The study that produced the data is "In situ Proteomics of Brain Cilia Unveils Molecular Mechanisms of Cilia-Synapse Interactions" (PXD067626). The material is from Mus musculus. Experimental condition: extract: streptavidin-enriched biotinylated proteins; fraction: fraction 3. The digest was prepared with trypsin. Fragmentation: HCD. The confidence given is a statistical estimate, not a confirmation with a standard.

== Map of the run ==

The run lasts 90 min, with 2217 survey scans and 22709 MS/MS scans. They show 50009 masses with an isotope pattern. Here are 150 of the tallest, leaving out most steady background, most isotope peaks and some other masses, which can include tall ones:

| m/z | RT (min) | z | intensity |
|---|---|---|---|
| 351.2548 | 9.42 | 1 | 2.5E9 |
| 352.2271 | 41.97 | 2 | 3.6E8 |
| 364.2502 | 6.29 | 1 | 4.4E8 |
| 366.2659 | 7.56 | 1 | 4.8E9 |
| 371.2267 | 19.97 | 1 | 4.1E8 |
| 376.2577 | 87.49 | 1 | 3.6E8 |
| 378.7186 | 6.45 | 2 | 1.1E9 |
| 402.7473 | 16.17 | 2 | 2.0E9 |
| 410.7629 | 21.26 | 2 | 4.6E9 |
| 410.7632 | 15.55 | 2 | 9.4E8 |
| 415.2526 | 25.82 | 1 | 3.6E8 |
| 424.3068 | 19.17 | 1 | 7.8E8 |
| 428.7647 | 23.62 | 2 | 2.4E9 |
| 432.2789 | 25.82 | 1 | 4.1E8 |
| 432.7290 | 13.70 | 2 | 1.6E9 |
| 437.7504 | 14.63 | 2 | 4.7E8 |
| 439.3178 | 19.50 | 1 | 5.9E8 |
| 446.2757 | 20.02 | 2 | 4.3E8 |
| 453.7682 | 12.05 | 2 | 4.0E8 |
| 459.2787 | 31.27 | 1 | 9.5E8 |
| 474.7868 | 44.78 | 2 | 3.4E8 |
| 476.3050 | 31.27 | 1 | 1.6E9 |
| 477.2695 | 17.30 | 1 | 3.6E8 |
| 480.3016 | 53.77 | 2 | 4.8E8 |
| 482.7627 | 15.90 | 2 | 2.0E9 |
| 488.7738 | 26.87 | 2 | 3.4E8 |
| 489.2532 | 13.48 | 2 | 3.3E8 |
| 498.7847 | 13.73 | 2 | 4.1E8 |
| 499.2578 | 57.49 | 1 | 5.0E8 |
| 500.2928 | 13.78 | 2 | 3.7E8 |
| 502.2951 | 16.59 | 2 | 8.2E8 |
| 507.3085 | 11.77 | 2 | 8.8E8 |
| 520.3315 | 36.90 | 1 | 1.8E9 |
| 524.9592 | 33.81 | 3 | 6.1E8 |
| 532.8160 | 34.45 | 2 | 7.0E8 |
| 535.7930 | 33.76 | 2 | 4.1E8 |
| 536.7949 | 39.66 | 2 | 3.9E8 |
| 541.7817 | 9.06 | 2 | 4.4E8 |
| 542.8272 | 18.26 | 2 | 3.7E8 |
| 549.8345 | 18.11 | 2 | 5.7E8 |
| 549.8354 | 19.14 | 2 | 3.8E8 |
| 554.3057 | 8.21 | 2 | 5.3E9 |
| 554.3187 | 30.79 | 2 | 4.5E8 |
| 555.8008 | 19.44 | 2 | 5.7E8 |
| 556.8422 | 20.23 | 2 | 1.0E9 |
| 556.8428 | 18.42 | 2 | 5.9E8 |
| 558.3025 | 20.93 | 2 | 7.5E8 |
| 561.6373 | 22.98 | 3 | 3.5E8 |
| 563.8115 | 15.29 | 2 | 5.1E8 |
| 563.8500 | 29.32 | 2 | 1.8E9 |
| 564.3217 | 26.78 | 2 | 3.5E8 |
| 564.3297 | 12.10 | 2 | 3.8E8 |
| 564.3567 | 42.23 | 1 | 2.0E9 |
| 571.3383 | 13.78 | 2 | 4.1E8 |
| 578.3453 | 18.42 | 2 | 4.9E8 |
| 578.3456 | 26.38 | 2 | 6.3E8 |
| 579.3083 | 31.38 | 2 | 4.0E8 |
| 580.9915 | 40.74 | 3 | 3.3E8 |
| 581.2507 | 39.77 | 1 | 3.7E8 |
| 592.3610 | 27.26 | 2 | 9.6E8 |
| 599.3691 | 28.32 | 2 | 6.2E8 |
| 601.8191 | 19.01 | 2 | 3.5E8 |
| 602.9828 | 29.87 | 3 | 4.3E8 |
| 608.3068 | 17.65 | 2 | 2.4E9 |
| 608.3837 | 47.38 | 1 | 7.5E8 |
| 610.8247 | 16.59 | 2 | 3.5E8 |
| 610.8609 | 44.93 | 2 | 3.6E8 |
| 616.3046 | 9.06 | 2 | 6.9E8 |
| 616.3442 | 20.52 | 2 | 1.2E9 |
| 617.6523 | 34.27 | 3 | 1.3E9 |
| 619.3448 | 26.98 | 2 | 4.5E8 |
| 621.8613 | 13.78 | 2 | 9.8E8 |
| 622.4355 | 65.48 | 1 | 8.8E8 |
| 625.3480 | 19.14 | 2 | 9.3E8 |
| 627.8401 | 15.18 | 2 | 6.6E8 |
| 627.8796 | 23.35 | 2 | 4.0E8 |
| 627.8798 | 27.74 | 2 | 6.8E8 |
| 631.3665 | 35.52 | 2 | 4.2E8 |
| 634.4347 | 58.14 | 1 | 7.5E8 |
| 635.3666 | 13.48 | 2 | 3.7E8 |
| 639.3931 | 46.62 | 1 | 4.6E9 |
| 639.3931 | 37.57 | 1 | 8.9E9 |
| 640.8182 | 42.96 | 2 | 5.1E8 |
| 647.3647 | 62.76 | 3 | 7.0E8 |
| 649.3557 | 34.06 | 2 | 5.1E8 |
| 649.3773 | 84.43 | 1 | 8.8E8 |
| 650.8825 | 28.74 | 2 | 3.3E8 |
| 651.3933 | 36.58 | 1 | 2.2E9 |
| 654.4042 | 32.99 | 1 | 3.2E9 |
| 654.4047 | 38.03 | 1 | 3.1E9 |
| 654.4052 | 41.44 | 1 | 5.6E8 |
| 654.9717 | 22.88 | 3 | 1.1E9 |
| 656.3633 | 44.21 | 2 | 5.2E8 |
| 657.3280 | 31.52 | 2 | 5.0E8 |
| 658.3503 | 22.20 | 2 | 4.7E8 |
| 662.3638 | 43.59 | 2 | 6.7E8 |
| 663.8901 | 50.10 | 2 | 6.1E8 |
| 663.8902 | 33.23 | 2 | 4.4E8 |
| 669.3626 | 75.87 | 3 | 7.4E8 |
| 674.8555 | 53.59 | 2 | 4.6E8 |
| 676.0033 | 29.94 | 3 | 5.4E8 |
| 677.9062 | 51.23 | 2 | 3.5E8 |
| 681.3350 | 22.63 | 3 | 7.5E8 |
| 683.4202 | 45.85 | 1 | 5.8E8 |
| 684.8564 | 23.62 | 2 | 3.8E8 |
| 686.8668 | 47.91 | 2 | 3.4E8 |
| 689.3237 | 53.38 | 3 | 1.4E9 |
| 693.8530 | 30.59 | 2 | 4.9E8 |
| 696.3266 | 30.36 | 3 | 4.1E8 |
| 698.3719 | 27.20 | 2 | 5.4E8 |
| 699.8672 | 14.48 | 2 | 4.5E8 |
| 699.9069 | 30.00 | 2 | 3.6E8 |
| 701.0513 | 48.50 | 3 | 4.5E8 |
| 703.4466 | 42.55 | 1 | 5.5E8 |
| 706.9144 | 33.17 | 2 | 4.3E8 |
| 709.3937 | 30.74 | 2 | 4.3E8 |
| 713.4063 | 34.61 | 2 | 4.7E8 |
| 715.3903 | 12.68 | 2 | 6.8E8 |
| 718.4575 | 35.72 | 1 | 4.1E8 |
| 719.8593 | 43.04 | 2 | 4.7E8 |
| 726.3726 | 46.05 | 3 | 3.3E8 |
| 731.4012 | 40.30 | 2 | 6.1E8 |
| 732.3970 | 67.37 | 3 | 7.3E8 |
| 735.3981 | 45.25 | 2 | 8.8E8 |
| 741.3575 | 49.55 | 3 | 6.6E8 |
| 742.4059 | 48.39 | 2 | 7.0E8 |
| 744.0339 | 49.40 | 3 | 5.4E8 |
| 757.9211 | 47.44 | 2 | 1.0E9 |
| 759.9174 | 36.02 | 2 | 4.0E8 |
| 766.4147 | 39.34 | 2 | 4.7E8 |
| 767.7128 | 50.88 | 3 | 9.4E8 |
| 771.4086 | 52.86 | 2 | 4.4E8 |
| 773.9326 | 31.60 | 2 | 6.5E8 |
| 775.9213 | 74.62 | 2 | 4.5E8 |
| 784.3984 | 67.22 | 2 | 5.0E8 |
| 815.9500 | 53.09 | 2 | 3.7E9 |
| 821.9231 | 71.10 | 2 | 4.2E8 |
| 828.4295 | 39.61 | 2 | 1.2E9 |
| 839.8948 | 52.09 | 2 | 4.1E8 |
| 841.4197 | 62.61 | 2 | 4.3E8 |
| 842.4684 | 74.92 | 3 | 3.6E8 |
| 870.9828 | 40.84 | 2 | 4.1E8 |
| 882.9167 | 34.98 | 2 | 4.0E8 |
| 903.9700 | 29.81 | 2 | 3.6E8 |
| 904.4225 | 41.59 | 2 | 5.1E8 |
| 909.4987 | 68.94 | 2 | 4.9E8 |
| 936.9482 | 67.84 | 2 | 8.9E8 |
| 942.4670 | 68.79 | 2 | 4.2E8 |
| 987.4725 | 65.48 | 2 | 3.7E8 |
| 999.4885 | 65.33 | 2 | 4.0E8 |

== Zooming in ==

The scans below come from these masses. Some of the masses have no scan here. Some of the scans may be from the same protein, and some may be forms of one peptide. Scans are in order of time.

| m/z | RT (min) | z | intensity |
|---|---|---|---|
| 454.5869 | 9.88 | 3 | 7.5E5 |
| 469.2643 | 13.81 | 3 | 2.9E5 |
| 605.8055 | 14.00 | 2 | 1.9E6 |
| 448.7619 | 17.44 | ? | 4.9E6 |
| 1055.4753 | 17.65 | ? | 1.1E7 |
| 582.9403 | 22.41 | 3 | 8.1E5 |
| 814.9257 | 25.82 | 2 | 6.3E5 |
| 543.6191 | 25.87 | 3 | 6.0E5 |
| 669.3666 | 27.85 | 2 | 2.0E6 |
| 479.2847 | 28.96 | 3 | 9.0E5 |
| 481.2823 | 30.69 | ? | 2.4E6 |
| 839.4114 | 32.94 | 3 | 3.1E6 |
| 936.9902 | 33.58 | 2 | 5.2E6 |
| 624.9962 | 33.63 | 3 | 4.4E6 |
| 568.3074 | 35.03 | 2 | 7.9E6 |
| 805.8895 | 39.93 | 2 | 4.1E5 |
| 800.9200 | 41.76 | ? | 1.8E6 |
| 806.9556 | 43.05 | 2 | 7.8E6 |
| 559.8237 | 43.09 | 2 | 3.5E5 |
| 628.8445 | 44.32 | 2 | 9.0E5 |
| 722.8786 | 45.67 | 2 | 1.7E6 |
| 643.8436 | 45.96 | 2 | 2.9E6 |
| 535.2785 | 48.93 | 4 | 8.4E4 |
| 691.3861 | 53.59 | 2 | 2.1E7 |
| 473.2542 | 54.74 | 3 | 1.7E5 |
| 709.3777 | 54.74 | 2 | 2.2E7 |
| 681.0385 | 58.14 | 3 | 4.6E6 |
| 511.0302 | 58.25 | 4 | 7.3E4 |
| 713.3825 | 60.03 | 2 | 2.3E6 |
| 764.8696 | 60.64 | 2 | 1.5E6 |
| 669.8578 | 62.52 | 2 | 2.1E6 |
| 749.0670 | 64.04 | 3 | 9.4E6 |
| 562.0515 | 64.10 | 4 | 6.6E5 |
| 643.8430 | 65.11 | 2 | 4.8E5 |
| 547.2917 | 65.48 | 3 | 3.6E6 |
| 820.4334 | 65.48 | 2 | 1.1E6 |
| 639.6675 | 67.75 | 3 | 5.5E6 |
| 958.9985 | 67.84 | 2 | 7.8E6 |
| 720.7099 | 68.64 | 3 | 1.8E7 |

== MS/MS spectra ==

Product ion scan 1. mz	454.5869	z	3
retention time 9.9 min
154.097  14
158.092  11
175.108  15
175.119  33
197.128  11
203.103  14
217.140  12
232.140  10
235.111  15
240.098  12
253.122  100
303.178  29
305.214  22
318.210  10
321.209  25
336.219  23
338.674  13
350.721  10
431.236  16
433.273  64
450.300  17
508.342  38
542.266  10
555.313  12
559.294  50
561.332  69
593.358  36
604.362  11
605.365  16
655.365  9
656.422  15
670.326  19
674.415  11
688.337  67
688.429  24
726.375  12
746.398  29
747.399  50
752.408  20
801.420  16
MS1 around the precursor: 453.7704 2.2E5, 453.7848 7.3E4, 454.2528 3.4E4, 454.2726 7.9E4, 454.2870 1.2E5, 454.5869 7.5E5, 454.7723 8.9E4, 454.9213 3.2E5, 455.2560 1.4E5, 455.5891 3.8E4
Annotated peaks: y1-NH3 = 158.092, y1 = 175.119, y2 = 303.178, cleaved tag = 305.214, y3 = 431.236, b1 = 433.273, y4-NH3 = 542.266, y4 = 559.294, b2 = 561.332, y5-H2O = 670.326, b3 = 674.415, y5 = 688.337, y6 = 801.420
Sequences that fit: {"[+304.2071]-QQLEQQQR": "confident"}
Protein: Traf2 and NCK-interacting protein kinase (Tnik, P83510)

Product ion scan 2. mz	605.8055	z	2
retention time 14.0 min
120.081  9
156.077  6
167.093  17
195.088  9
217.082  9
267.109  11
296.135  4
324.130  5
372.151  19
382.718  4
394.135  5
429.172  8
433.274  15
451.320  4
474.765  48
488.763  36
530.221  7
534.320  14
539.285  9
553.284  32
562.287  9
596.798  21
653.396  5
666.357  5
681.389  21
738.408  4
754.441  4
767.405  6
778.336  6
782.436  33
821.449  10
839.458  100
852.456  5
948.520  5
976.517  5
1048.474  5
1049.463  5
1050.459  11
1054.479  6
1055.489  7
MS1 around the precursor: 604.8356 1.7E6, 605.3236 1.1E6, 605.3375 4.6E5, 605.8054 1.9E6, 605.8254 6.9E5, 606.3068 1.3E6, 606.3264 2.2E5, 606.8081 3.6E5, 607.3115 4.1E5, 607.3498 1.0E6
Annotated peaks: imm. F = 120.081, GH-CO internal = 167.093, GH internal = 195.088, y2-H2O = 217.082, HE internal = 267.109, TGH internal = 296.135, GHE internal = 324.130, y3 = 372.151, y4 = 429.172, b1 = 433.274, b6 2+ = 488.763, y5 = 530.221, b2 = 534.320, b7 2+ = 553.284, precursor-H2O 2+ = 596.798, a3 = 653.396, b3 = 681.389, a4 = 754.441, y7 = 778.336, b4 = 782.436, b5-H2O = 821.449, b5 = 839.458, a6 = 948.520, b6 = 976.517
Sequences that fit: {"[+304.2071]-QTFTGHES": "confident"}
Protein: Guanine nucleotide-binding protein G(I)/G(S)/G(T) subunit beta-1 (Gnb1, P62874) (or a close relative)

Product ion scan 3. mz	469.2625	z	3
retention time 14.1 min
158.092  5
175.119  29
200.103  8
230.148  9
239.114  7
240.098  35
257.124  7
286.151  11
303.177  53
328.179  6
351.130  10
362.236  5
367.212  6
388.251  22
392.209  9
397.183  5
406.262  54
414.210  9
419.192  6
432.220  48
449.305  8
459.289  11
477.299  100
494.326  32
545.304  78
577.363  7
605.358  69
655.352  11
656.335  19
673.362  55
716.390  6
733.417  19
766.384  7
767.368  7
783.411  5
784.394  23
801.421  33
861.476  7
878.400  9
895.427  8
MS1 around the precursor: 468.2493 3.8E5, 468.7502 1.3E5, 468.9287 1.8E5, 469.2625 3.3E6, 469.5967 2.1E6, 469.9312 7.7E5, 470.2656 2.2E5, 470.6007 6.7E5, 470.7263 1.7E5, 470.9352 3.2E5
Annotated peaks: y1-NH3 = 158.092, y1 = 175.119, AQ internal = 200.103, QQ internal = 257.124, y2-NH3 = 286.151, y2 = 303.177, y5-H2O 2+ = 328.179, y6-H2O 2+ = 392.209, b1 = 406.262, y3-H2O = 414.210, y3 = 432.220, a2 = 449.305, b2-H2O = 459.289, b2 = 477.299, y4 = 545.304, a3 = 577.363, b3 = 605.358, y5-H2O = 655.352, y5-NH3 = 656.335, y5 = 673.362, b4-NH3 = 716.390, b4 = 733.417, y6-H2O = 783.411, y6-NH3 = 784.394, y6 = 801.421, b5 = 861.476
Sequences that fit: {"[+304.2071]-TAQQQLEQR": "confident"}
Protein: Ermin (Ermn, Q5EBJ4)

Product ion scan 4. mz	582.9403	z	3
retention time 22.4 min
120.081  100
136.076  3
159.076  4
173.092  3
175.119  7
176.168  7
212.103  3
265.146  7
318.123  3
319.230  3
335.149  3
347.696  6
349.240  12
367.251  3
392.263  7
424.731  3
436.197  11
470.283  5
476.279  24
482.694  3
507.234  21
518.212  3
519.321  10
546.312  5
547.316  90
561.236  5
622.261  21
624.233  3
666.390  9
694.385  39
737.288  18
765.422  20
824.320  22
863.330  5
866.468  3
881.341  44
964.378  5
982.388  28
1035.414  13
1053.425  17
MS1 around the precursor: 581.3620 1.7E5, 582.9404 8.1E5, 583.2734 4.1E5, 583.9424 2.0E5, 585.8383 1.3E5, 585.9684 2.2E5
Annotated peaks: imm. F = 120.081, TG internal = 159.076, AT internal = 173.092, y1 = 175.119, y2-NH3 = 318.123, y2 = 335.149, y3 = 436.197, b2 = 476.279, y9-H2O 2+ = 482.694, y4 = 507.234, y10-H2O 2+ = 518.212, a3 = 519.321, b3 = 547.316, y5 = 622.261, a4 = 666.390, b4 = 694.385, y6 = 737.288, b5 = 765.422, y7 = 824.320, y8-H2O = 863.330, b6 = 866.468, y8 = 881.341, y9-H2O = 964.378, y9 = 982.388, y10-H2O = 1035.414, y10 = 1053.425
Sequences that fit: {"[+304.2071]-GNAFATGSDDATC[+57.0215]R": "confident"}
Protein: Guanine nucleotide-binding protein G(I)/G(S)/G(T) subunit beta-1 (Gnb1, P62874)

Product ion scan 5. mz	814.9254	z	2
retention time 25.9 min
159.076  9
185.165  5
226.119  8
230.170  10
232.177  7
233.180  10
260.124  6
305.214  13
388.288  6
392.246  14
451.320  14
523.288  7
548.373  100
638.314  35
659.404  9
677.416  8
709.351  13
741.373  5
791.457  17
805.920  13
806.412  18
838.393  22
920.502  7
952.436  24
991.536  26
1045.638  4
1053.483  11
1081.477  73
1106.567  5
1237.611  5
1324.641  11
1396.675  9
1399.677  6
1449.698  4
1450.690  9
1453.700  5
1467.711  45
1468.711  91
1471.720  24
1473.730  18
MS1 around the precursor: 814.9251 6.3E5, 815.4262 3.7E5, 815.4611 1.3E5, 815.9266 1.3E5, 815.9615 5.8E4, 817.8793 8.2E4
Annotated peaks: cleaved tag = 305.214, b1 = 392.246, y1 = 451.320, b2 = 523.288, y2 = 548.373, b3 = 638.314, y3-H2O = 659.404, y3 = 677.416, b4 = 709.351, y4 = 791.457, precursor-H2O 2+ = 805.920, precursor-NH3 2+ = 806.412, b5 = 838.393, y5 = 920.502, b6 = 952.436, y6 = 991.536, a7 = 1053.483, b7 = 1081.477, y7 = 1106.567, y8 = 1237.611
Sequences that fit: {"[+304.2071]-SMDAENEPK[+304.2071]": "confident"}
Protein: Ubiquitin-protein ligase E3B (Ube3b, Q9ES34)

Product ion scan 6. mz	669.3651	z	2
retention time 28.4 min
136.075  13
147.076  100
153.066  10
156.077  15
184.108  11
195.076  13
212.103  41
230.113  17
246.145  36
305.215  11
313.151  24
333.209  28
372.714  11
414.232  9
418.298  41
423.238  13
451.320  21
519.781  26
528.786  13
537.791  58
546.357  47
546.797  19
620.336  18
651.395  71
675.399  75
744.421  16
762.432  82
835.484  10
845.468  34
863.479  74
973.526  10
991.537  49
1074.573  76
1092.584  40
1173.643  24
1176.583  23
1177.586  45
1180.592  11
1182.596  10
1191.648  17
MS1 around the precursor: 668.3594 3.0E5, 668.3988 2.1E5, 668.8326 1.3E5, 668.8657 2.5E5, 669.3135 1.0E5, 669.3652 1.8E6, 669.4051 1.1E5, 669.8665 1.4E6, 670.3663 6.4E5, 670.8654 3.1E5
Annotated peaks: y1 = 147.076, TQ-H2O internal = 212.103, TQ internal = 230.113, y2 = 246.145, cleaved tag = 305.215, b1 = 418.298, b2 = 546.357, b3 = 675.399, b4-H2O = 744.421, b4 = 762.432, a5 = 835.484, b5-H2O = 845.468, b5 = 863.479, b6-H2O = 973.526, b6 = 991.537, b7-H2O = 1074.573, b7 = 1092.584, b8-H2O = 1173.643, b8 = 1191.648
Sequences that fit: {"[+304.2071]-LQESTQTVQ": "confident"}
Protein: Serine/threonine-protein kinase MRCK beta (Cdc42bpb, Q7TT50) (or a close relative)

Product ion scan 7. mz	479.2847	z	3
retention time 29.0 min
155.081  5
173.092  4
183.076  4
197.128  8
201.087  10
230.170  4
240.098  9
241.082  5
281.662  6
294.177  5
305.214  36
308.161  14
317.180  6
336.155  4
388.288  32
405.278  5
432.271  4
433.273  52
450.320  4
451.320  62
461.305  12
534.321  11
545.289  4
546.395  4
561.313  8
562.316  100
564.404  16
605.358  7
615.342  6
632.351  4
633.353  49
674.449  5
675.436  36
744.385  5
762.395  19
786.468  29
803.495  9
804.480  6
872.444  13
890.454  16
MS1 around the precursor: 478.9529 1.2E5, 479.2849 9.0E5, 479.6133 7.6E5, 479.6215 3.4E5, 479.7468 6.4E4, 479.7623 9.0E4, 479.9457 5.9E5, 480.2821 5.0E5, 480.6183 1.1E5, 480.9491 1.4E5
Annotated peaks: none made
Sequences that fit: unassigned

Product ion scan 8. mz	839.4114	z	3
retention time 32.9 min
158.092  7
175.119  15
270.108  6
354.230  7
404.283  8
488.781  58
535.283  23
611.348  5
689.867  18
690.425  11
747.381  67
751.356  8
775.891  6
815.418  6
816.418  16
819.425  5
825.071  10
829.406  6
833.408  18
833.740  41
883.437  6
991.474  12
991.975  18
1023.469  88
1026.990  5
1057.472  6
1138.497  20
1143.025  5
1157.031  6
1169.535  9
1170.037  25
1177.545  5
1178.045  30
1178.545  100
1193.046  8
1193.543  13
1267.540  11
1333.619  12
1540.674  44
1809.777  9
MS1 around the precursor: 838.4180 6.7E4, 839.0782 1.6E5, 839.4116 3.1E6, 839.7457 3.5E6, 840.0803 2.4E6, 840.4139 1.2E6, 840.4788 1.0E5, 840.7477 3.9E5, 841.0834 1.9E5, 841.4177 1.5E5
Annotated peaks: y1-NH3 = 158.092, y1 = 175.119, PGD internal = 270.108, b3 2+ = 354.230, b1 = 404.283, b6 2+ = 488.781, y5 = 535.283, b10 2+ = 689.867, b3-NH3 = 690.425, b11 2+ = 747.381, y7 = 751.356, b12 2+ = 775.891, precursor-H2O 3+ = 833.408, precursor-NH3 3+ = 833.740, b14 2+ = 883.437, b16 2+ = 991.474, b16 2+ 13C = 991.975, y10 = 1023.469, b17 2+ = 1026.990, y11 = 1138.497, y12 = 1267.540, y15 = 1540.674, y18 = 1809.777
Sequences that fit: {"[+304.2071]-VFRPGDSSVEDGQSSEATTSR": "confident"}
Protein: Small G protein signaling modulator 1 (Sgsm1, Q8BPQ7)

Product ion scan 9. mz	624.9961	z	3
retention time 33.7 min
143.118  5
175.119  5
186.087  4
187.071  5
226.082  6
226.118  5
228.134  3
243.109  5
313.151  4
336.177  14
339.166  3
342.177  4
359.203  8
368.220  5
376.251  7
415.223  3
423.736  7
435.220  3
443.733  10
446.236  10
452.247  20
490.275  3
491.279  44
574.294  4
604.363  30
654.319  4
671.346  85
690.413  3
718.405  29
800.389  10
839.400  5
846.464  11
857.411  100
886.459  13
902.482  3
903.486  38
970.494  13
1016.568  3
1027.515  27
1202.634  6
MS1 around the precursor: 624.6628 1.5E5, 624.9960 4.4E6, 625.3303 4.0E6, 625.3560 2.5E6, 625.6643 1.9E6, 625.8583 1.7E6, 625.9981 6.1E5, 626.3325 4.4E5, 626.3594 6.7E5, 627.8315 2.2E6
Annotated peaks: y1 = 175.119, QG internal = 186.087, GE internal = 187.071, PQ internal = 226.118, LN internal = 228.134, NQ internal = 243.109, PQS internal = 313.151, y6 2+ = 336.177, y3-NH3 = 342.177, y3 = 359.203, b1 = 376.251, y4 = 446.236, b2 = 491.279, y5 = 574.294, b3 = 604.363, y6-NH3 = 654.319, y6 = 671.346, a4 = 690.413, b4 = 718.405, y7 = 800.389, y8-H2O = 839.400, b5 = 846.464, y8 = 857.411, b6-NH3 = 886.459, b6 = 903.486, y9 = 970.494, b7 = 1016.568, y10 = 1027.515, b9 = 1202.634
Sequences that fit: {"[+304.2071]-ADLNQGIGEPQSPSR": "confident"}
Protein: EF-hand domain-containing protein D2 (Efhd2, Q9D8Y0)

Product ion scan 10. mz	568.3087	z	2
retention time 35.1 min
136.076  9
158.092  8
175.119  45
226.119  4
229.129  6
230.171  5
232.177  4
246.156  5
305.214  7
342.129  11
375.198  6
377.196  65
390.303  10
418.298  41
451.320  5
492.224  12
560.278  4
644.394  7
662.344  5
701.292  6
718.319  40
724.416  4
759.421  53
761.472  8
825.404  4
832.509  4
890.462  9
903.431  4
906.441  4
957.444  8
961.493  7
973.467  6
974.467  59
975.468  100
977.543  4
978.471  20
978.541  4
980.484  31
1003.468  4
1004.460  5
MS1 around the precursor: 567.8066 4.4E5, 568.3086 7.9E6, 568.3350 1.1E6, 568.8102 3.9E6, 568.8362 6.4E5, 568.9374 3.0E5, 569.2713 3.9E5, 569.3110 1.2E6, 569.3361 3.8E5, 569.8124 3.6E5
Annotated peaks: y1-NH3 = 158.092, y1 = 175.119, y2-NH3 = 229.129, y2 = 246.156, cleaved tag = 305.214, PED internal = 342.129, y3 = 377.196, a1 = 390.303, b1 = 418.298, y4 = 492.224, b3 = 644.394, y6-NH3 = 701.292, y6 = 718.319, b4 = 759.421, b5 = 890.462, b6 = 961.493
Sequences that fit: {"[+304.2071]-LPEDMAR": "confident"}
Protein: Serine/threonine-protein kinase MRCK beta (Cdc42bpb, Q7TT50)

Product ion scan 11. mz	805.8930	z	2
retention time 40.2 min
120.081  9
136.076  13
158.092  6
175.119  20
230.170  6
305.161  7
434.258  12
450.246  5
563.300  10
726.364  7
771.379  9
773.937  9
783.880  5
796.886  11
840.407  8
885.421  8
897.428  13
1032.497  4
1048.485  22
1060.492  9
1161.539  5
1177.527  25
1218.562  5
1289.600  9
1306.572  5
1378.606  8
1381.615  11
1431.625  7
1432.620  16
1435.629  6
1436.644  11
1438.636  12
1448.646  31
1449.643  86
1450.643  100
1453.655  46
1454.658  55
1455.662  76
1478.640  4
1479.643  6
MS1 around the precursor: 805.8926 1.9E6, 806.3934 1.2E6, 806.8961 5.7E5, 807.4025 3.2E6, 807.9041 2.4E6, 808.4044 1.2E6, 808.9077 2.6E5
Annotated peaks: imm. F = 120.081, imm. Y = 136.076, y1-NH3 = 158.092, y1 = 175.119, y2-NH3 = 305.161, b1 = 434.258, y4 = 450.246, b2 = 563.300, b3 = 726.364, y7 = 771.379, precursor-H2O 2+ = 796.886, b4 = 840.407, y8 = 885.421, b5 = 897.428, a6 = 1032.497, y9 = 1048.485, b6 = 1060.492, b7 = 1161.539, y10 = 1177.527, b8 = 1218.562, b9 = 1289.600
Sequences that fit: {"[+304.2071]-EEYNGYTGAFR": "confident"}
Protein: Serotransferrin (Tf, Q921I1)

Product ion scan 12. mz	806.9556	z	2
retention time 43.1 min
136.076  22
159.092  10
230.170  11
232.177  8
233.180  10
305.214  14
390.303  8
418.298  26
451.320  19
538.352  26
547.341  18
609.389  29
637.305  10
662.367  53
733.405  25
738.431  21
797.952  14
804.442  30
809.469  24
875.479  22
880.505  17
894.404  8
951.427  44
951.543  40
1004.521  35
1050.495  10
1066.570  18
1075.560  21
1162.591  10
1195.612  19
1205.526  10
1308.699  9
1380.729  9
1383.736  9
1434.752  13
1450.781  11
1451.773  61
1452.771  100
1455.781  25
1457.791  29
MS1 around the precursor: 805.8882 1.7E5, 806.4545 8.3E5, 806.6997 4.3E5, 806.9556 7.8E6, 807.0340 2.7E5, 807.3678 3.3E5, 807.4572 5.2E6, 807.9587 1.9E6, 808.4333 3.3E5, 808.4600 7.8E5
Annotated peaks: cleaved tag = 305.214, a1 = 390.303, b1 = 418.298, y1 = 451.320, y2 = 538.352, b2 = 547.341, y3 = 609.389, b3 = 662.367, b4 = 733.405, y4 = 738.431, precursor-H2O 2+ = 797.952, b5 = 804.442, y5 = 809.469, b6 = 875.479, y6 = 880.505, y7 = 951.543, b7 = 1004.521, y8 = 1066.570, b8 = 1075.560, b9 = 1162.591, y9 = 1195.612
Sequences that fit: {"[+304.2071]-LEDAAAEASK[+304.2071]": "confident"}
Protein: Serine/threonine-protein kinase MRCK beta (Cdc42bpb, Q7TT50)

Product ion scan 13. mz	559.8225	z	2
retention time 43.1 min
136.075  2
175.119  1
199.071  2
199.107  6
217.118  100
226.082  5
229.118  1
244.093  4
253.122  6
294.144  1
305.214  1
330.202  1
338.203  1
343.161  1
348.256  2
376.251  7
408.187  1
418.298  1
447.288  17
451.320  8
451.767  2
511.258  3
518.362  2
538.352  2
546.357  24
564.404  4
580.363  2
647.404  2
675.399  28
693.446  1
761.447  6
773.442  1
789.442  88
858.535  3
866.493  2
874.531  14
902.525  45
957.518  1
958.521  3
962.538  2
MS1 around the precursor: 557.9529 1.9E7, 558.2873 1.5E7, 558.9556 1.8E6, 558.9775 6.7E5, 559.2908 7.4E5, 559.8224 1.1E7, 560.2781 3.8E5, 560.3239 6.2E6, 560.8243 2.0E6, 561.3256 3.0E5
Annotated peaks: y2-H2O = 199.107, y2 = 217.118, EN-H2O internal = 226.082, VE internal = 229.118, EN internal = 244.093, cleaved tag = 305.214, y3 = 330.202, VEN internal = 343.161, a1 = 348.256, b1 = 376.251, b2 = 447.288, a3 = 518.362, b3 = 546.357, a4 = 647.404, b4 = 675.399, a5 = 761.447, b5 = 789.442, a6 = 874.531, b6 = 902.525
Sequences that fit: {"[+304.2071]-AAVENLPT": "confident"}
Protein: Importin subunit beta-1 (Kpnb1, P70168)

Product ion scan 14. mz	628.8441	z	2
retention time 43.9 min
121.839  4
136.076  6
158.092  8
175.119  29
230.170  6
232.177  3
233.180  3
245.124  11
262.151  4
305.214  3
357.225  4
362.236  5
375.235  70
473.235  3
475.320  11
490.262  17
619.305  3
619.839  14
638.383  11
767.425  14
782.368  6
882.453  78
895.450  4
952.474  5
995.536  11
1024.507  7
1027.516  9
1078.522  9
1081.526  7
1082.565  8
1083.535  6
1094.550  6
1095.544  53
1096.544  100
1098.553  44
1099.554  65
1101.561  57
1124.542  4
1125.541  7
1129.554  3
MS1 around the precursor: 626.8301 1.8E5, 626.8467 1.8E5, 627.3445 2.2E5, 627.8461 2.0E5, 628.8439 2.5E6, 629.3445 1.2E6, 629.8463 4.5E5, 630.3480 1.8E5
Annotated peaks: imm. Y = 136.076, y1-NH3 = 158.092, y1 = 175.119, y2-NH3 = 245.124, y2 = 262.151, cleaved tag = 305.214, y3-H2O = 357.225, b1 = 362.236, y3 = 375.235, y4-NH3 = 473.235, b2 = 475.320, y4 = 490.262, y5 = 619.305, precursor-H2O 2+ = 619.839, b3 = 638.383, b4 = 767.425, y6 = 782.368, b5 = 882.453, y7 = 895.450, b6 = 995.536, b7 = 1082.565
Sequences that fit: {"[+304.2071]-GLYEDLSR": "confident"}
Protein: Mitochondrial nicotinamide adenine dinucleotide transporter SLC25A51 (Slc25a51, Q5HZI9)

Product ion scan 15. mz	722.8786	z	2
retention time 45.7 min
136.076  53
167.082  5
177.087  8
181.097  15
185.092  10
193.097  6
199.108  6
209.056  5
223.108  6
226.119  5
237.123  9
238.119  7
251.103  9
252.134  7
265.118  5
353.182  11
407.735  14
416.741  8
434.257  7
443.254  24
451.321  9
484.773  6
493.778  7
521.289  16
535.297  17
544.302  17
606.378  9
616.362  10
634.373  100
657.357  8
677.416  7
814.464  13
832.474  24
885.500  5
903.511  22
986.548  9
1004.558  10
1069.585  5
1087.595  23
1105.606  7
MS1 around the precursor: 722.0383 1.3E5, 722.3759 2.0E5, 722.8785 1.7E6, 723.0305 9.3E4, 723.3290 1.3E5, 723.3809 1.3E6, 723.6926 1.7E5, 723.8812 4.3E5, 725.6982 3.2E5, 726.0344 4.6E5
Annotated peaks: imm. Y = 136.076, y2 = 177.087, PT-H2O internal = 181.097, PT internal = 199.108, YS-CO internal = 223.108, TY-CO internal = 237.123, YS internal = 251.103, TY internal = 265.118, b1 = 434.257, b2 = 521.289, a3 = 606.378, b3-H2O = 616.362, b3 = 634.373, b5-H2O = 814.464, b5 = 832.474, b6-H2O = 885.500, b6 = 903.511, b7-H2O = 986.548, b7 = 1004.558, b8-H2O = 1087.595, b8 = 1105.606
Sequences that fit: {"[+304.2071]-ESLPTATTYSA": "confident"}
Protein: Mitochondrial nicotinamide adenine dinucleotide transporter SLC25A51 (Slc25a51, Q5HZI9)

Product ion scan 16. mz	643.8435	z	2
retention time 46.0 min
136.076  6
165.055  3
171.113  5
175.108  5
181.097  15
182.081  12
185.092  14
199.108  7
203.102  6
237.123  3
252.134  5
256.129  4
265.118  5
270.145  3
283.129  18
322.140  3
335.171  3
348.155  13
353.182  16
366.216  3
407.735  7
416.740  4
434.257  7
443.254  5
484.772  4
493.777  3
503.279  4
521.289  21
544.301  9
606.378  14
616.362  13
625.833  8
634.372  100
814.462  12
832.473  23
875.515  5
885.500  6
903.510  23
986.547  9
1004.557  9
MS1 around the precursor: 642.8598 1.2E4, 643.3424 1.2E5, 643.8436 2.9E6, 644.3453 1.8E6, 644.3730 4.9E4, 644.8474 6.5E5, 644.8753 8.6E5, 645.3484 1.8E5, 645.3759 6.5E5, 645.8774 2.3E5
Relative to scan 15, this peptide measures about 158.07 Da lighter. The peaks in common include scan 15's b1, b2, b3, b5, b6 and b7.
Annotated peaks: imm. Y = 136.076, PT-CO internal = 171.113, TT-CO internal = 175.108, PT-H2O internal = 181.097, y1 = 182.081, TT-H2O internal = 185.092, PT internal = 199.108, TT internal = 203.102, PTA-H2O internal = 252.134, y2-H2O = 265.118, PTA internal = 270.145, y2 = 283.129, b1 = 434.257, b2-H2O = 503.279, b2 = 521.289, a3 = 606.378, b3-H2O = 616.362, b3 = 634.372, b5-H2O = 814.462, b5 = 832.473, a6 = 875.515, b6-H2O = 885.500, b6 = 903.510, b7-H2O = 986.547, b7 = 1004.557
Sequences that fit: {"[+304.2071]-ESLPTATTY": "confident"}
Protein: Mitochondrial nicotinamide adenine dinucleotide transporter SLC25A51 (Slc25a51, Q5HZI9)

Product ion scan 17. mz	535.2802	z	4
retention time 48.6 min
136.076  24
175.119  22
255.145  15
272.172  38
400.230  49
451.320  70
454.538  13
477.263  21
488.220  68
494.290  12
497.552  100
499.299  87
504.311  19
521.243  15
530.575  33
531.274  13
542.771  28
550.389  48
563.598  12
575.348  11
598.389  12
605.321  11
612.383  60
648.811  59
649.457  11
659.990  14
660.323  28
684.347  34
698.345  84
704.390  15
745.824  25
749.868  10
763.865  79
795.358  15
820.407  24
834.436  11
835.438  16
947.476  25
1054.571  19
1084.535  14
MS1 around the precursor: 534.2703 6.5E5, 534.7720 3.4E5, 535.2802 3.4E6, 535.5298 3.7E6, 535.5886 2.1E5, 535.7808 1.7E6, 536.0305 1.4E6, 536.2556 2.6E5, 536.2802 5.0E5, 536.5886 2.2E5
Annotated peaks: y1 = 175.119, y2-NH3 = 255.145, y2 = 272.172, y3 = 400.230, b2 = 477.263, y4 = 499.299, b7 2+ = 542.771, b3 = 605.321, y5 = 612.383, b9 2+ = 648.811, b10 2+ = 698.345, b11 2+ = 763.865, b12 2+ = 820.407, b6 = 947.476, y9 = 1054.571, b7 = 1084.535
Sequences that fit: {"[+304.2071]-GDQENVHPDVMLVQPR": "confident"}
Protein: Importin subunit beta-1 (Kpnb1, P70168)

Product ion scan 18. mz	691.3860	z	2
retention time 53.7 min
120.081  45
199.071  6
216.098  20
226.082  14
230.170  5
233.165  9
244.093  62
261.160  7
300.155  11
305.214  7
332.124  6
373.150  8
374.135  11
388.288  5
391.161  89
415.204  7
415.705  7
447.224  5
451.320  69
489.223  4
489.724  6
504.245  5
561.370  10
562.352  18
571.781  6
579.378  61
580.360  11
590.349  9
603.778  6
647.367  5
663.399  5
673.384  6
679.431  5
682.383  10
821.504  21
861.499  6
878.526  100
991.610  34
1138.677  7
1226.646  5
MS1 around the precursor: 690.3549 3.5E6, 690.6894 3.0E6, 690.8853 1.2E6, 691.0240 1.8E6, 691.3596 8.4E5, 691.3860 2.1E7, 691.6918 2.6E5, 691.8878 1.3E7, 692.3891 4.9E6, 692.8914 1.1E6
Annotated peaks: imm. F = 120.081, a2 = 216.098, b2-H2O = 226.082, FL-CO internal = 233.165, b2 = 244.093, FL internal = 261.160, LGE internal = 300.155, cleaved tag = 305.214, b3-H2O = 373.150, b3-NH3 = 374.135, b3 = 391.161, EFLG internal = 447.224, y1 = 451.320, b4 = 504.245, y2-H2O = 561.370, y2-NH3 = 562.352, y2 = 579.378, precursor-H2O 2+ = 682.383, y4 = 821.504, y5-NH3 = 861.499, y5 = 878.526, y6 = 991.610, y7 = 1138.677
Sequences that fit: {"NEFLGELQK[+304.2071]": "confident"}
Protein: Septin-11 (Septin11, Q8C1B7) (or a close relative)

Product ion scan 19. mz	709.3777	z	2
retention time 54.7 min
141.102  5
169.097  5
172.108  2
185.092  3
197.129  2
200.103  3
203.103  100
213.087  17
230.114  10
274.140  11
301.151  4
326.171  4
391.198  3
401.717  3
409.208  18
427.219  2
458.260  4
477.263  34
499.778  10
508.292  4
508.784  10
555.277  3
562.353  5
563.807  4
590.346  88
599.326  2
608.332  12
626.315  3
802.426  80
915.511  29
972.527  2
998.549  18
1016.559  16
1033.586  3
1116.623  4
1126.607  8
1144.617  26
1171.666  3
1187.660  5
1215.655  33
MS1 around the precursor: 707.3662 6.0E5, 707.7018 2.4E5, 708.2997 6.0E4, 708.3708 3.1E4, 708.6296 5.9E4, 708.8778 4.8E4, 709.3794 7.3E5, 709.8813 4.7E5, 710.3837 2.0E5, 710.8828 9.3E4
Annotated peaks: AP-CO internal = 141.102, AP internal = 169.097, QA-CO internal = 172.108, y2-H2O = 185.092, QA internal = 200.103, y2 = 203.103, PD internal = 213.087, TQ internal = 230.114, y3 = 274.140, TQA internal = 301.151, DIP internal = 326.171, PDLT internal = 427.219, b2 = 477.263, PDLTQ internal = 555.277, a3 = 562.353, b3 = 590.346, PDLTQA internal = 626.315, b5 = 802.426, b6 = 915.511, b7-H2O = 998.549, b7 = 1016.559, a8 = 1116.623, b8-H2O = 1126.607, b8 = 1144.617, a9 = 1187.660, b9 = 1215.655
Sequences that fit: {"[+304.2071]-GDIPDLTQAPS": "confident"}
Protein: Clathrin coat assembly protein AP180 (Snap91, Q61548)

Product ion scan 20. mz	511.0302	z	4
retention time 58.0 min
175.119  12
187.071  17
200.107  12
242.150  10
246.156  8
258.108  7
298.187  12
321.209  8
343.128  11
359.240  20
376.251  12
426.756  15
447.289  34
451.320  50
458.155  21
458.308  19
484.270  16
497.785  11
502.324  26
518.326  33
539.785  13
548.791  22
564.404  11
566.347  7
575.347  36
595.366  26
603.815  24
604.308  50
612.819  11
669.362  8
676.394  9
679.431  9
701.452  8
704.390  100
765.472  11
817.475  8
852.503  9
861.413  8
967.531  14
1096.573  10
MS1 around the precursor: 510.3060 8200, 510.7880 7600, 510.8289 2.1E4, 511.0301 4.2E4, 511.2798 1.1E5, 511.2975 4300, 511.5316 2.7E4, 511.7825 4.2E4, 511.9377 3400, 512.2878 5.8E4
Annotated peaks: y1 = 175.119, GE internal = 187.071, LQ internal = 242.150, y2 = 246.156, QE internal = 258.108, y5 2+ = 298.187, y3 = 359.240, b1 = 376.251, y8 2+ = 426.756, b2 = 447.289, y4 = 458.308, y9 2+ = 484.270, b3 = 518.326, y10-H2O 2+ = 539.785, y10 2+ = 548.791, b4 = 575.347, y5 = 595.366, y11-H2O 2+ = 603.815, y11-NH3 2+ = 604.308, y11 2+ = 612.819, y12 2+ = 669.362, a5 = 676.394, b5 = 704.390, y7 = 765.472, b6 = 817.475, y8 = 852.503, y9 = 967.531, y10 = 1096.573
Sequences that fit: {"[+304.2071]-AAAGELQEDSGLHVLAR": "confident"}
Protein: a variant or close relative of EF-hand domain-containing protein D2 (Efhd2, Q9D8Y0)

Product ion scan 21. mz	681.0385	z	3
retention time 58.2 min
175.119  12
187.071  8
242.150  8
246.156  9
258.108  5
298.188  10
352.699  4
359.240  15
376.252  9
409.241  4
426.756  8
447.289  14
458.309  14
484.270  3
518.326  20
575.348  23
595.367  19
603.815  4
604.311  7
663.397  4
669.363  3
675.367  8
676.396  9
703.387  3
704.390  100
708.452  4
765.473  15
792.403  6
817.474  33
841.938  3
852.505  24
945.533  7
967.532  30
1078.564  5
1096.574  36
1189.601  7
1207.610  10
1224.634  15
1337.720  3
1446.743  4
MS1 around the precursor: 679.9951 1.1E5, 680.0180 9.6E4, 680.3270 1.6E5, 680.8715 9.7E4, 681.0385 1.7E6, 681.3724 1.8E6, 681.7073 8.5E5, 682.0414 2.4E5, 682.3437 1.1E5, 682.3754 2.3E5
Same neutral mass as scan 20, at another charge and at about the same time. Recurring here: scan 20's y5 2+, y7, y8, y8 2+, y9, y9 2+, y10 and y12 2+.
Annotated peaks: y1 = 175.119, GE internal = 187.071, LQ internal = 242.150, y2 = 246.156, QE internal = 258.108, y5 2+ = 298.188, y3 = 359.240, b1 = 376.252, y8 2+ = 426.756, b2 = 447.289, y4 = 458.309, y9 2+ = 484.270, b3 = 518.326, b4 = 575.348, y5 = 595.367, y11-H2O 2+ = 603.815, y11-NH3 2+ = 604.311, y12 2+ = 669.363, precursor-NH3 3+ = 675.367, a5 = 676.396, b5 = 704.390, y6 = 708.452, y7 = 765.473, b13 2+ = 792.403, b6 = 817.474, b14 2+ = 841.938, y8 = 852.505, b7 = 945.533, y9 = 967.532, y10-H2O = 1078.564, y10 = 1096.574, b9 = 1189.601, y11-NH3 = 1207.610, y11 = 1224.634, y12 = 1337.720, b12 = 1446.743
Sequences that fit: {"[+304.2071]-AAAGELQEDSGLHVLAR": "confident"}
Protein: a variant or close relative of EF-hand domain-containing protein D2 (Efhd2, Q9D8Y0)

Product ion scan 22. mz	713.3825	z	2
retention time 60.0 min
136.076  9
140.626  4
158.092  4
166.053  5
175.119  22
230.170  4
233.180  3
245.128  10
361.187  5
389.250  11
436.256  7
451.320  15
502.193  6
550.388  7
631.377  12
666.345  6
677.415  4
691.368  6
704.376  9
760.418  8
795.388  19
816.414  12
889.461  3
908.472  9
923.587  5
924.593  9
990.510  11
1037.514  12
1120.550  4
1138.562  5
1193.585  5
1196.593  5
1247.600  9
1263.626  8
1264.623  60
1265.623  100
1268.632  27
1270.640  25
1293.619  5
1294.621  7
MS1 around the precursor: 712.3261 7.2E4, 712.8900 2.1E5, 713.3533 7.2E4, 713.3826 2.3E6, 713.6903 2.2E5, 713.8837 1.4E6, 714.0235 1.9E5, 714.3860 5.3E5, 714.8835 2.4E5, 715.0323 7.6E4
Annotated peaks: y1-NH3 = 158.092, y1 = 175.119, y3 = 389.250, b1 = 436.256, y5 = 631.377, b3 = 666.345, precursor-H2O 2+ = 704.376, y6 = 760.418, b4 = 795.388, y7 = 889.461, b5 = 908.472, y8 = 990.510, b6 = 1037.514, b7-H2O = 1120.550, b7 = 1138.562
Sequences that fit: {"[+304.2071]-MTEELETLR": "confident"}
Protein: Serine/threonine-protein kinase MRCK beta (Cdc42bpb, Q7TT50)

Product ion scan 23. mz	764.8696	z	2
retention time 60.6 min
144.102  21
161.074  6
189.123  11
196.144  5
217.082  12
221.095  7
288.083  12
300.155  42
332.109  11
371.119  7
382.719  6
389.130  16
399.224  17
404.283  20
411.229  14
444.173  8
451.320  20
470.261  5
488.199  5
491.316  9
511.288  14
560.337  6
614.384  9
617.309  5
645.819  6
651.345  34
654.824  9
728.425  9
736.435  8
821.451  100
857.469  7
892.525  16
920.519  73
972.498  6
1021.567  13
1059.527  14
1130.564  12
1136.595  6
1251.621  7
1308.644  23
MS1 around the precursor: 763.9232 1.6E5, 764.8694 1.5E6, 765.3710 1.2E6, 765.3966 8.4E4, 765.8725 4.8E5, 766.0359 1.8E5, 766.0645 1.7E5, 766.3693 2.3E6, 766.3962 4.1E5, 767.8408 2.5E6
Annotated peaks: TD internal = 217.082, y2 = 221.095, DDG internal = 288.083, TDD internal = 332.109, TDDG internal = 389.130, b1 = 404.283, b2 = 491.316, b3 = 651.345, b5 = 821.451, a6 = 892.525, b6 = 920.519, b7 = 1021.567, b8 = 1136.595, b9 = 1251.621, b10 = 1308.644
Sequences that fit: {"[+304.2071]-VSC[+57.0215]LGVTDDGMA": "confident"}
Protein: Guanine nucleotide-binding protein G(I)/G(S)/G(T) subunit beta-1 (Gnb1, P62874) (or a close relative)

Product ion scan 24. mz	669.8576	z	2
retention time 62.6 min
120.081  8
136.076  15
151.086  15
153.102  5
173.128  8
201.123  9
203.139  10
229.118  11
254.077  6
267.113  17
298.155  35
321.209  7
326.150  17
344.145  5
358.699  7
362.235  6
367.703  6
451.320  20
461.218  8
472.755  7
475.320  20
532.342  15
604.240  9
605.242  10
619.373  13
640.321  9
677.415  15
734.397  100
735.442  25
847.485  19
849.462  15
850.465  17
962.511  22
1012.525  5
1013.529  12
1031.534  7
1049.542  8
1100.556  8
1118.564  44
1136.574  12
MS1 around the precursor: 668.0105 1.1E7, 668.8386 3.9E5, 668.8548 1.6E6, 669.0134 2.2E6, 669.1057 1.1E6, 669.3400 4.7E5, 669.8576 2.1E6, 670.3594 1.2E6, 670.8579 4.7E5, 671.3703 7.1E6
Annotated peaks: SL-CO internal = 173.128, SL internal = 201.123, y2 = 203.139, DL internal = 229.118, DLD internal = 344.145, b1 = 362.235, b2 = 475.320, b3 = 532.342, b4 = 619.373, b5 = 734.397, b6 = 847.485, b7 = 962.511, b8-H2O = 1031.534, b8 = 1049.542, b9-H2O = 1118.564, b9 = 1136.574
Sequences that fit: {"[+304.2071]-GLGSDLDSSLA": "confident"}
Protein: Clathrin coat assembly protein AP180 (Snap91, Q61548)

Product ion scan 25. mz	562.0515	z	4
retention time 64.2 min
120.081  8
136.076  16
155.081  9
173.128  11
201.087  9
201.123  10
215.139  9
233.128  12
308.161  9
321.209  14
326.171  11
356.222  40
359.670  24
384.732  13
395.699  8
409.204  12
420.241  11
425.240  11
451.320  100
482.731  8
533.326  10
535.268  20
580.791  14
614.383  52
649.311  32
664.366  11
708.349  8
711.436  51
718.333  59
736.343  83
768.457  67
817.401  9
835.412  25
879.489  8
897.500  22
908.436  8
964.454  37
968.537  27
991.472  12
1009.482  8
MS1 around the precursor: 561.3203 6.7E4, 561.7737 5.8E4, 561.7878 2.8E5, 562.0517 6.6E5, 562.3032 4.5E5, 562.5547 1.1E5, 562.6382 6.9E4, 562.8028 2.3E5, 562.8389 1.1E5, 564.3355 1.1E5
Annotated peaks: imm. Y = 136.076, GP internal = 155.081, TV-CO internal = 173.128, AE internal = 201.087, TV internal = 201.123, LT internal = 215.139, y3 2+ = 356.222, y4 2+ = 384.732, b1 = 420.241, y1 = 451.320, b2 = 535.268, y2 = 614.383, b3 = 649.311, a4 = 708.349, y3 = 711.436, b4-H2O = 718.333, b4 = 736.343, y4 = 768.457, b5-H2O = 817.401, b5 = 835.412, y5-H2O = 879.489, y5 = 897.500, b6 = 964.454, y6 = 968.537
Sequences that fit: {"[+304.2071]-DDNSVELTVAEGPYK[+304.2071]": "confident"}
Protein: Neutral alpha-glucosidase AB (Ganab, Q8BHN3)

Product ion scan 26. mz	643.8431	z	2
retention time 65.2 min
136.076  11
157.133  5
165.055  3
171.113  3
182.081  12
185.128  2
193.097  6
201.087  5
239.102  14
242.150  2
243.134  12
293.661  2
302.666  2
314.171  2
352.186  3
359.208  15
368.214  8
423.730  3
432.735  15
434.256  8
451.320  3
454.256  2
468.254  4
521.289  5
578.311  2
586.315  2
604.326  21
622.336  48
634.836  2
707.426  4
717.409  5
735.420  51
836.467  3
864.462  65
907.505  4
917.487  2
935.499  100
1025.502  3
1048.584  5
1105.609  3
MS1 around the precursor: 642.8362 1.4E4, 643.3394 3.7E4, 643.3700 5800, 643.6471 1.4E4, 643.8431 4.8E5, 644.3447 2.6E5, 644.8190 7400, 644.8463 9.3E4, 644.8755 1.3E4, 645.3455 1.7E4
Annotated peaks: imm. Y = 136.076, AI-CO internal = 157.133, IG internal = 171.113, y1 = 182.081, AI internal = 185.128, EA internal = 201.087, y2 = 239.102, AIG internal = 242.150, LE internal = 243.134, LEA internal = 314.171, y3 = 352.186, b1 = 434.256, b2 = 521.289, b3-H2O = 604.326, b3 = 622.336, precursor-H2O 2+ = 634.836, a4 = 707.426, b4-H2O = 717.409, b4 = 735.420, a5 = 836.467, b5 = 864.462, a6 = 907.505, b6-H2O = 917.487, b6 = 935.499, b7 = 1048.584, b8 = 1105.609
Sequences that fit: {"[+304.2071]-ESTLEAIGY": "confident"}
Protein: Importin subunit beta-1 (Kpnb1, P70168)

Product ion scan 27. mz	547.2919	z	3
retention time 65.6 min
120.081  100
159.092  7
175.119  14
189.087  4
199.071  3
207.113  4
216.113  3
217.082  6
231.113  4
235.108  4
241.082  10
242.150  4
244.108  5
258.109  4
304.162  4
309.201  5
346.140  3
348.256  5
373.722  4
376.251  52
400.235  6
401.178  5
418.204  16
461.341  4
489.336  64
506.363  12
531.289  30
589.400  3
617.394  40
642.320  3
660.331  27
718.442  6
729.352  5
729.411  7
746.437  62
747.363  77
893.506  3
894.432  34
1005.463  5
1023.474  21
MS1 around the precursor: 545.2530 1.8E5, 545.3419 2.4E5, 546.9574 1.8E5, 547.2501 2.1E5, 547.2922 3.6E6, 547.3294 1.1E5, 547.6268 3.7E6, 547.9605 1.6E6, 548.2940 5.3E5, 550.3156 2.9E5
Annotated peaks: imm. F = 120.081, y1 = 175.119, SE-CO internal = 189.087, SE-H2O internal = 199.071, FS-CO internal = 207.113, SE internal = 217.082, FS internal = 235.108, LQ internal = 242.150, QE internal = 258.109, y2 = 304.162, a1 = 348.256, b1 = 376.251, y3-NH3 = 401.178, y3 = 418.204, a2 = 461.341, b2 = 489.336, y4 = 531.289, a3 = 589.400, b3 = 617.394, y5-H2O = 642.320, y5 = 660.331, a4 = 718.442, y6-H2O = 729.352, b4-NH3 = 729.411, b4 = 746.437, y6 = 747.363, b5 = 893.506, y7 = 894.432, y8-H2O = 1005.463, y8 = 1023.474
Sequences that fit: {"[+304.2071]-ALQEFSELNER": "confident"}
Protein: Serine/threonine-protein kinase MRCK beta (Cdc42bpb, Q7TT50)

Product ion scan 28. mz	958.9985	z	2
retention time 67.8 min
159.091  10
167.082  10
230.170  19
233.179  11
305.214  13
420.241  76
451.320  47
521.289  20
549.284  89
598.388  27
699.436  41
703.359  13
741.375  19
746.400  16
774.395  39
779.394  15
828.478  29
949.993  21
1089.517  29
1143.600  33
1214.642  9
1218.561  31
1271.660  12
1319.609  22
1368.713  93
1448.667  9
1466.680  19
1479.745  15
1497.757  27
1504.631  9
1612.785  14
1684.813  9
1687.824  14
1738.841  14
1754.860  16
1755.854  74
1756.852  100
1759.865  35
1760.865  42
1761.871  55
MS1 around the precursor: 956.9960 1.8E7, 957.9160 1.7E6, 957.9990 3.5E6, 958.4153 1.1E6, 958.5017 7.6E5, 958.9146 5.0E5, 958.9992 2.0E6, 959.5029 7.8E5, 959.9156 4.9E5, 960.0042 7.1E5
Annotated peaks: imm. W = 159.091, cleaved tag = 305.214, b1 = 420.241, y1 = 451.320, a2 = 521.289, b2 = 549.284, y2 = 598.388, y3 = 699.436, b4 = 703.359, a5 = 746.400, b5 = 774.395, y4 = 828.478, precursor-H2O 2+ = 949.993, b7 = 1089.517, y6 = 1143.600, y7 = 1214.642, b8 = 1218.561, y8 = 1271.660, b9 = 1319.609, y9 = 1368.713, b10-H2O = 1448.667, b10 = 1466.680, y10-H2O = 1479.745, y10 = 1497.757
Sequences that fit: {"[+304.2071]-DEPGAWEETFK[+304.2071]": "confident"}
Protein: Neutral alpha-glucosidase AB (Ganab, Q8BHN3)

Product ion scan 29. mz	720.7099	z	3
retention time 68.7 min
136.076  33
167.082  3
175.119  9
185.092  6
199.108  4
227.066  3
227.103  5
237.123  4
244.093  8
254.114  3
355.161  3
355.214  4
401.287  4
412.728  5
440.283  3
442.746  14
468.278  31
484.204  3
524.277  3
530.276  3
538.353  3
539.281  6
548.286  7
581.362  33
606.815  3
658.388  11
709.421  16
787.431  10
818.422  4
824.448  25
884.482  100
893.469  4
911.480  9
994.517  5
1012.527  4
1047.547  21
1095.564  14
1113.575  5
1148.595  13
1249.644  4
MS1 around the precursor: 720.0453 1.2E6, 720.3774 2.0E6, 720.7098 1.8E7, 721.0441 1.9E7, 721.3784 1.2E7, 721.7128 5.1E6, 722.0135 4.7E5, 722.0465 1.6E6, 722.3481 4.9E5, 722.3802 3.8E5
Annotated peaks: imm. Y = 136.076, y1 = 175.119, PE-CO internal = 199.108, PE internal = 227.103, QD internal = 244.093, PEQ internal = 355.161, y3 = 401.287, a1 = 440.283, y7 2+ = 442.746, b1 = 468.278, PEQE internal = 484.204, y8 2+ = 524.277, b2 = 581.362, y5 = 658.388, b3 = 709.421, y6 = 787.431, b4 = 824.448, y7 = 884.482, b5-H2O = 893.469, b5 = 911.480, b6-H2O = 994.517, b6 = 1012.527, y8 = 1047.547, b7-H2O = 1095.564, b7 = 1113.575, y9 = 1148.595, y10 = 1249.644
Sequences that fit: {"[+304.2071]-YIQDSTTYPEQELLR": "confident"}
Protein: Small G protein signaling modulator 1 (Sgsm1, Q8BPQ7)

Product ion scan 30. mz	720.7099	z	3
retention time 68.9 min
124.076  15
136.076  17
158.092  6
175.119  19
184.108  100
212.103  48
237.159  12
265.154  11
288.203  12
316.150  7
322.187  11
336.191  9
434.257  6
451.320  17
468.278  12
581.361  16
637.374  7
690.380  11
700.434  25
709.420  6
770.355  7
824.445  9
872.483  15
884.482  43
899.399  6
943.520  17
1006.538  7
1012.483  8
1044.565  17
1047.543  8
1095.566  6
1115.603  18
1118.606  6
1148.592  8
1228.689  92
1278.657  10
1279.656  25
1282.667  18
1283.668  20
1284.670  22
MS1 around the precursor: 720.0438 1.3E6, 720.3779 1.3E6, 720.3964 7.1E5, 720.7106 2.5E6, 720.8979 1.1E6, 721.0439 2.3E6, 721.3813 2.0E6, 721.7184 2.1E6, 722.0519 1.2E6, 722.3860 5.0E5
The same precursor as scan 29 and at about the same time. Shared peaks include that scan's b1, b2, b3, b4, y1, y7, y8 and y9.
Annotated peaks: imm. Y = 136.076, y1-NH3 = 158.092, y1 = 175.119, y2 = 288.203, b1 = 468.278, b2 = 581.361, b3 = 709.420, b4 = 824.445, y7 = 884.482, y8 = 1047.543, b7-H2O = 1095.566, y9 = 1148.592
Sequences that fit: {"[+304.2071]-YIQDSTTYPEQELLR": "confident"}
Protein: Small G protein signaling modulator 1 (Sgsm1, Q8BPQ7)

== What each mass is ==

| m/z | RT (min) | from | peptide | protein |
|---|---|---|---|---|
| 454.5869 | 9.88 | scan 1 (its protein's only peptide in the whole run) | [+304.2071]-QQLEQQQR | Tnik (rests on one peptide) |
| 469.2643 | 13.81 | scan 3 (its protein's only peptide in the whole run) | [+304.2071]-TAQQQLEQR | Ermn (rests on one peptide) |
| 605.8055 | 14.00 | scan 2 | [+304.2071]-QTFTGHES | Gnb1 (or a close relative) |
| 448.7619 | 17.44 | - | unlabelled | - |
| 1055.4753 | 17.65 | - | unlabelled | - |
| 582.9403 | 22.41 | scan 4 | [+304.2071]-GNAFATGSDDATC[+57.0215]R | Gnb1 |
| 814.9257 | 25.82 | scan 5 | [+304.2071]-SMDAENEPK[+304.2071] | Ube3b |
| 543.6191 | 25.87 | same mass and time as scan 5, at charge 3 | [+304.2071]-SMDAENEPK[+304.2071] | Ube3b |
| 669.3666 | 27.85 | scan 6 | [+304.2071]-LQESTQTVQ | Cdc42bpb (or a close relative) |
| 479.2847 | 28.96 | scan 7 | unlabelled | - |
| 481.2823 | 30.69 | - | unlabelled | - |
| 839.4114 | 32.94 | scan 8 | [+304.2071]-VFRPGDSSVEDGQSSEATTSR | Sgsm1 |
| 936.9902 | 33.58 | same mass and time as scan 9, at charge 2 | [+304.2071]-ADLNQGIGEPQSPSR | Efhd2 |
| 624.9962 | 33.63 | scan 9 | [+304.2071]-ADLNQGIGEPQSPSR | Efhd2 |
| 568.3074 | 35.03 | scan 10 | [+304.2071]-LPEDMAR | Cdc42bpb |
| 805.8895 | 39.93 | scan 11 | [+304.2071]-EEYNGYTGAFR | Tf |
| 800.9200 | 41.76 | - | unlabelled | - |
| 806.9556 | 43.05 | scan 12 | [+304.2071]-LEDAAAEASK[+304.2071] | Cdc42bpb |
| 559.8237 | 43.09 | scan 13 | [+304.2071]-AAVENLPT | Kpnb1 |
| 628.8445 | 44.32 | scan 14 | [+304.2071]-GLYEDLSR | Slc25a51 |
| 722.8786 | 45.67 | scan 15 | [+304.2071]-ESLPTATTYSA | Slc25a51 |
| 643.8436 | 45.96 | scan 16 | [+304.2071]-ESLPTATTY | Slc25a51 |
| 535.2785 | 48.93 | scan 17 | [+304.2071]-GDQENVHPDVMLVQPR | Kpnb1 |
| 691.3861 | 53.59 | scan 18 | NEFLGELQK[+304.2071] | Septin11 (or a close relative) |
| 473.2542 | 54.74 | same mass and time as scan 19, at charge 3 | [+304.2071]-GDIPDLTQAPS | Snap91 |
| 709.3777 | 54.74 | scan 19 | [+304.2071]-GDIPDLTQAPS | Snap91 |
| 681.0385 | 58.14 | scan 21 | [+304.2071]-AAAGELQEDSGLHVLAR | a variant or close relative of Efhd2 |
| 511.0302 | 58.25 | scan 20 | [+304.2071]-AAAGELQEDSGLHVLAR | a variant or close relative of Efhd2 |
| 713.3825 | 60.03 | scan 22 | [+304.2071]-MTEELETLR | Cdc42bpb |
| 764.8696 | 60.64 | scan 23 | [+304.2071]-VSC[+57.0215]LGVTDDGMA | Gnb1 (or a close relative) |
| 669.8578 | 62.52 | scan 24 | [+304.2071]-GLGSDLDSSLA | Snap91 |
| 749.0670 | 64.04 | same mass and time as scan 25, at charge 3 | [+304.2071]-DDNSVELTVAEGPYK[+304.2071] | Ganab |
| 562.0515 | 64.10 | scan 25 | [+304.2071]-DDNSVELTVAEGPYK[+304.2071] | Ganab |
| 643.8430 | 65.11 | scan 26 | [+304.2071]-ESTLEAIGY | Kpnb1 |
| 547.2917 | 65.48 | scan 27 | [+304.2071]-ALQEFSELNER | Cdc42bpb |
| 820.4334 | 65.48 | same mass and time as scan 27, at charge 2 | [+304.2071]-ALQEFSELNER | Cdc42bpb |
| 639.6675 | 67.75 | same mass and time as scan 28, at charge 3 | [+304.2071]-DEPGAWEETFK[+304.2071] | Ganab |
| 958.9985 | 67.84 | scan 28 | [+304.2071]-DEPGAWEETFK[+304.2071] | Ganab |
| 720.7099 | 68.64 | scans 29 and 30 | [+304.2071]-YIQDSTTYPEQELLR | Sgsm1 |

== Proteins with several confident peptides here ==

- Scans 2, 4 and 23: 3 peptides of Guanine nucleotide-binding protein G(I)/G(S)/G(T) subunit beta-1 (Gnb1, P62874). These scans cover residues 220-227, 238-251 and 315-326 of its 340 residues. 2 of the peptides could also come from a close relative.
- Scans 6, 10, 12, 22 and 27: 5 peptides of Serine/threonine-protein kinase MRCK beta (Cdc42bpb, Q7TT50). These scans cover residues 172-178, 461-469, 573-583, 633-642 and 842-850 of its 1713 residues. 1 of the peptides could also come from a close relative.
- Scans 8, 29 and 30: 2 peptides of Small G protein signaling modulator 1 (Sgsm1, Q8BPQ7). These scans cover residues 542-556 and 748-768 of its 1093 residues.
- Scans 9, 20 and 21: 2 peptides of EF-hand domain-containing protein D2 (Efhd2, Q9D8Y0) or of its close relatives.
- Scans 13, 17 and 26: 3 peptides of Importin subunit beta-1 (Kpnb1, P70168). These scans cover residues 28-35, 148-156 and 778-793 of its 876 residues.
- Scans 14, 15 and 16: 3 peptides of Mitochondrial nicotinamide adenine dinucleotide transporter SLC25A51 (Slc25a51, Q5HZI9). These scans cover residues 100-107 and 200-210 of its 298 residues.
- Scans 19 and 24: 2 peptides of Clathrin coat assembly protein AP180 (Snap91, Q61548). These scans cover residues 262-272 and 750-760 of its 901 residues.
- Scans 25 and 28: 2 peptides of Neutral alpha-glucosidase AB (Ganab, Q8BHN3). These scans cover residues 134-148 and 221-231 of its 944 residues.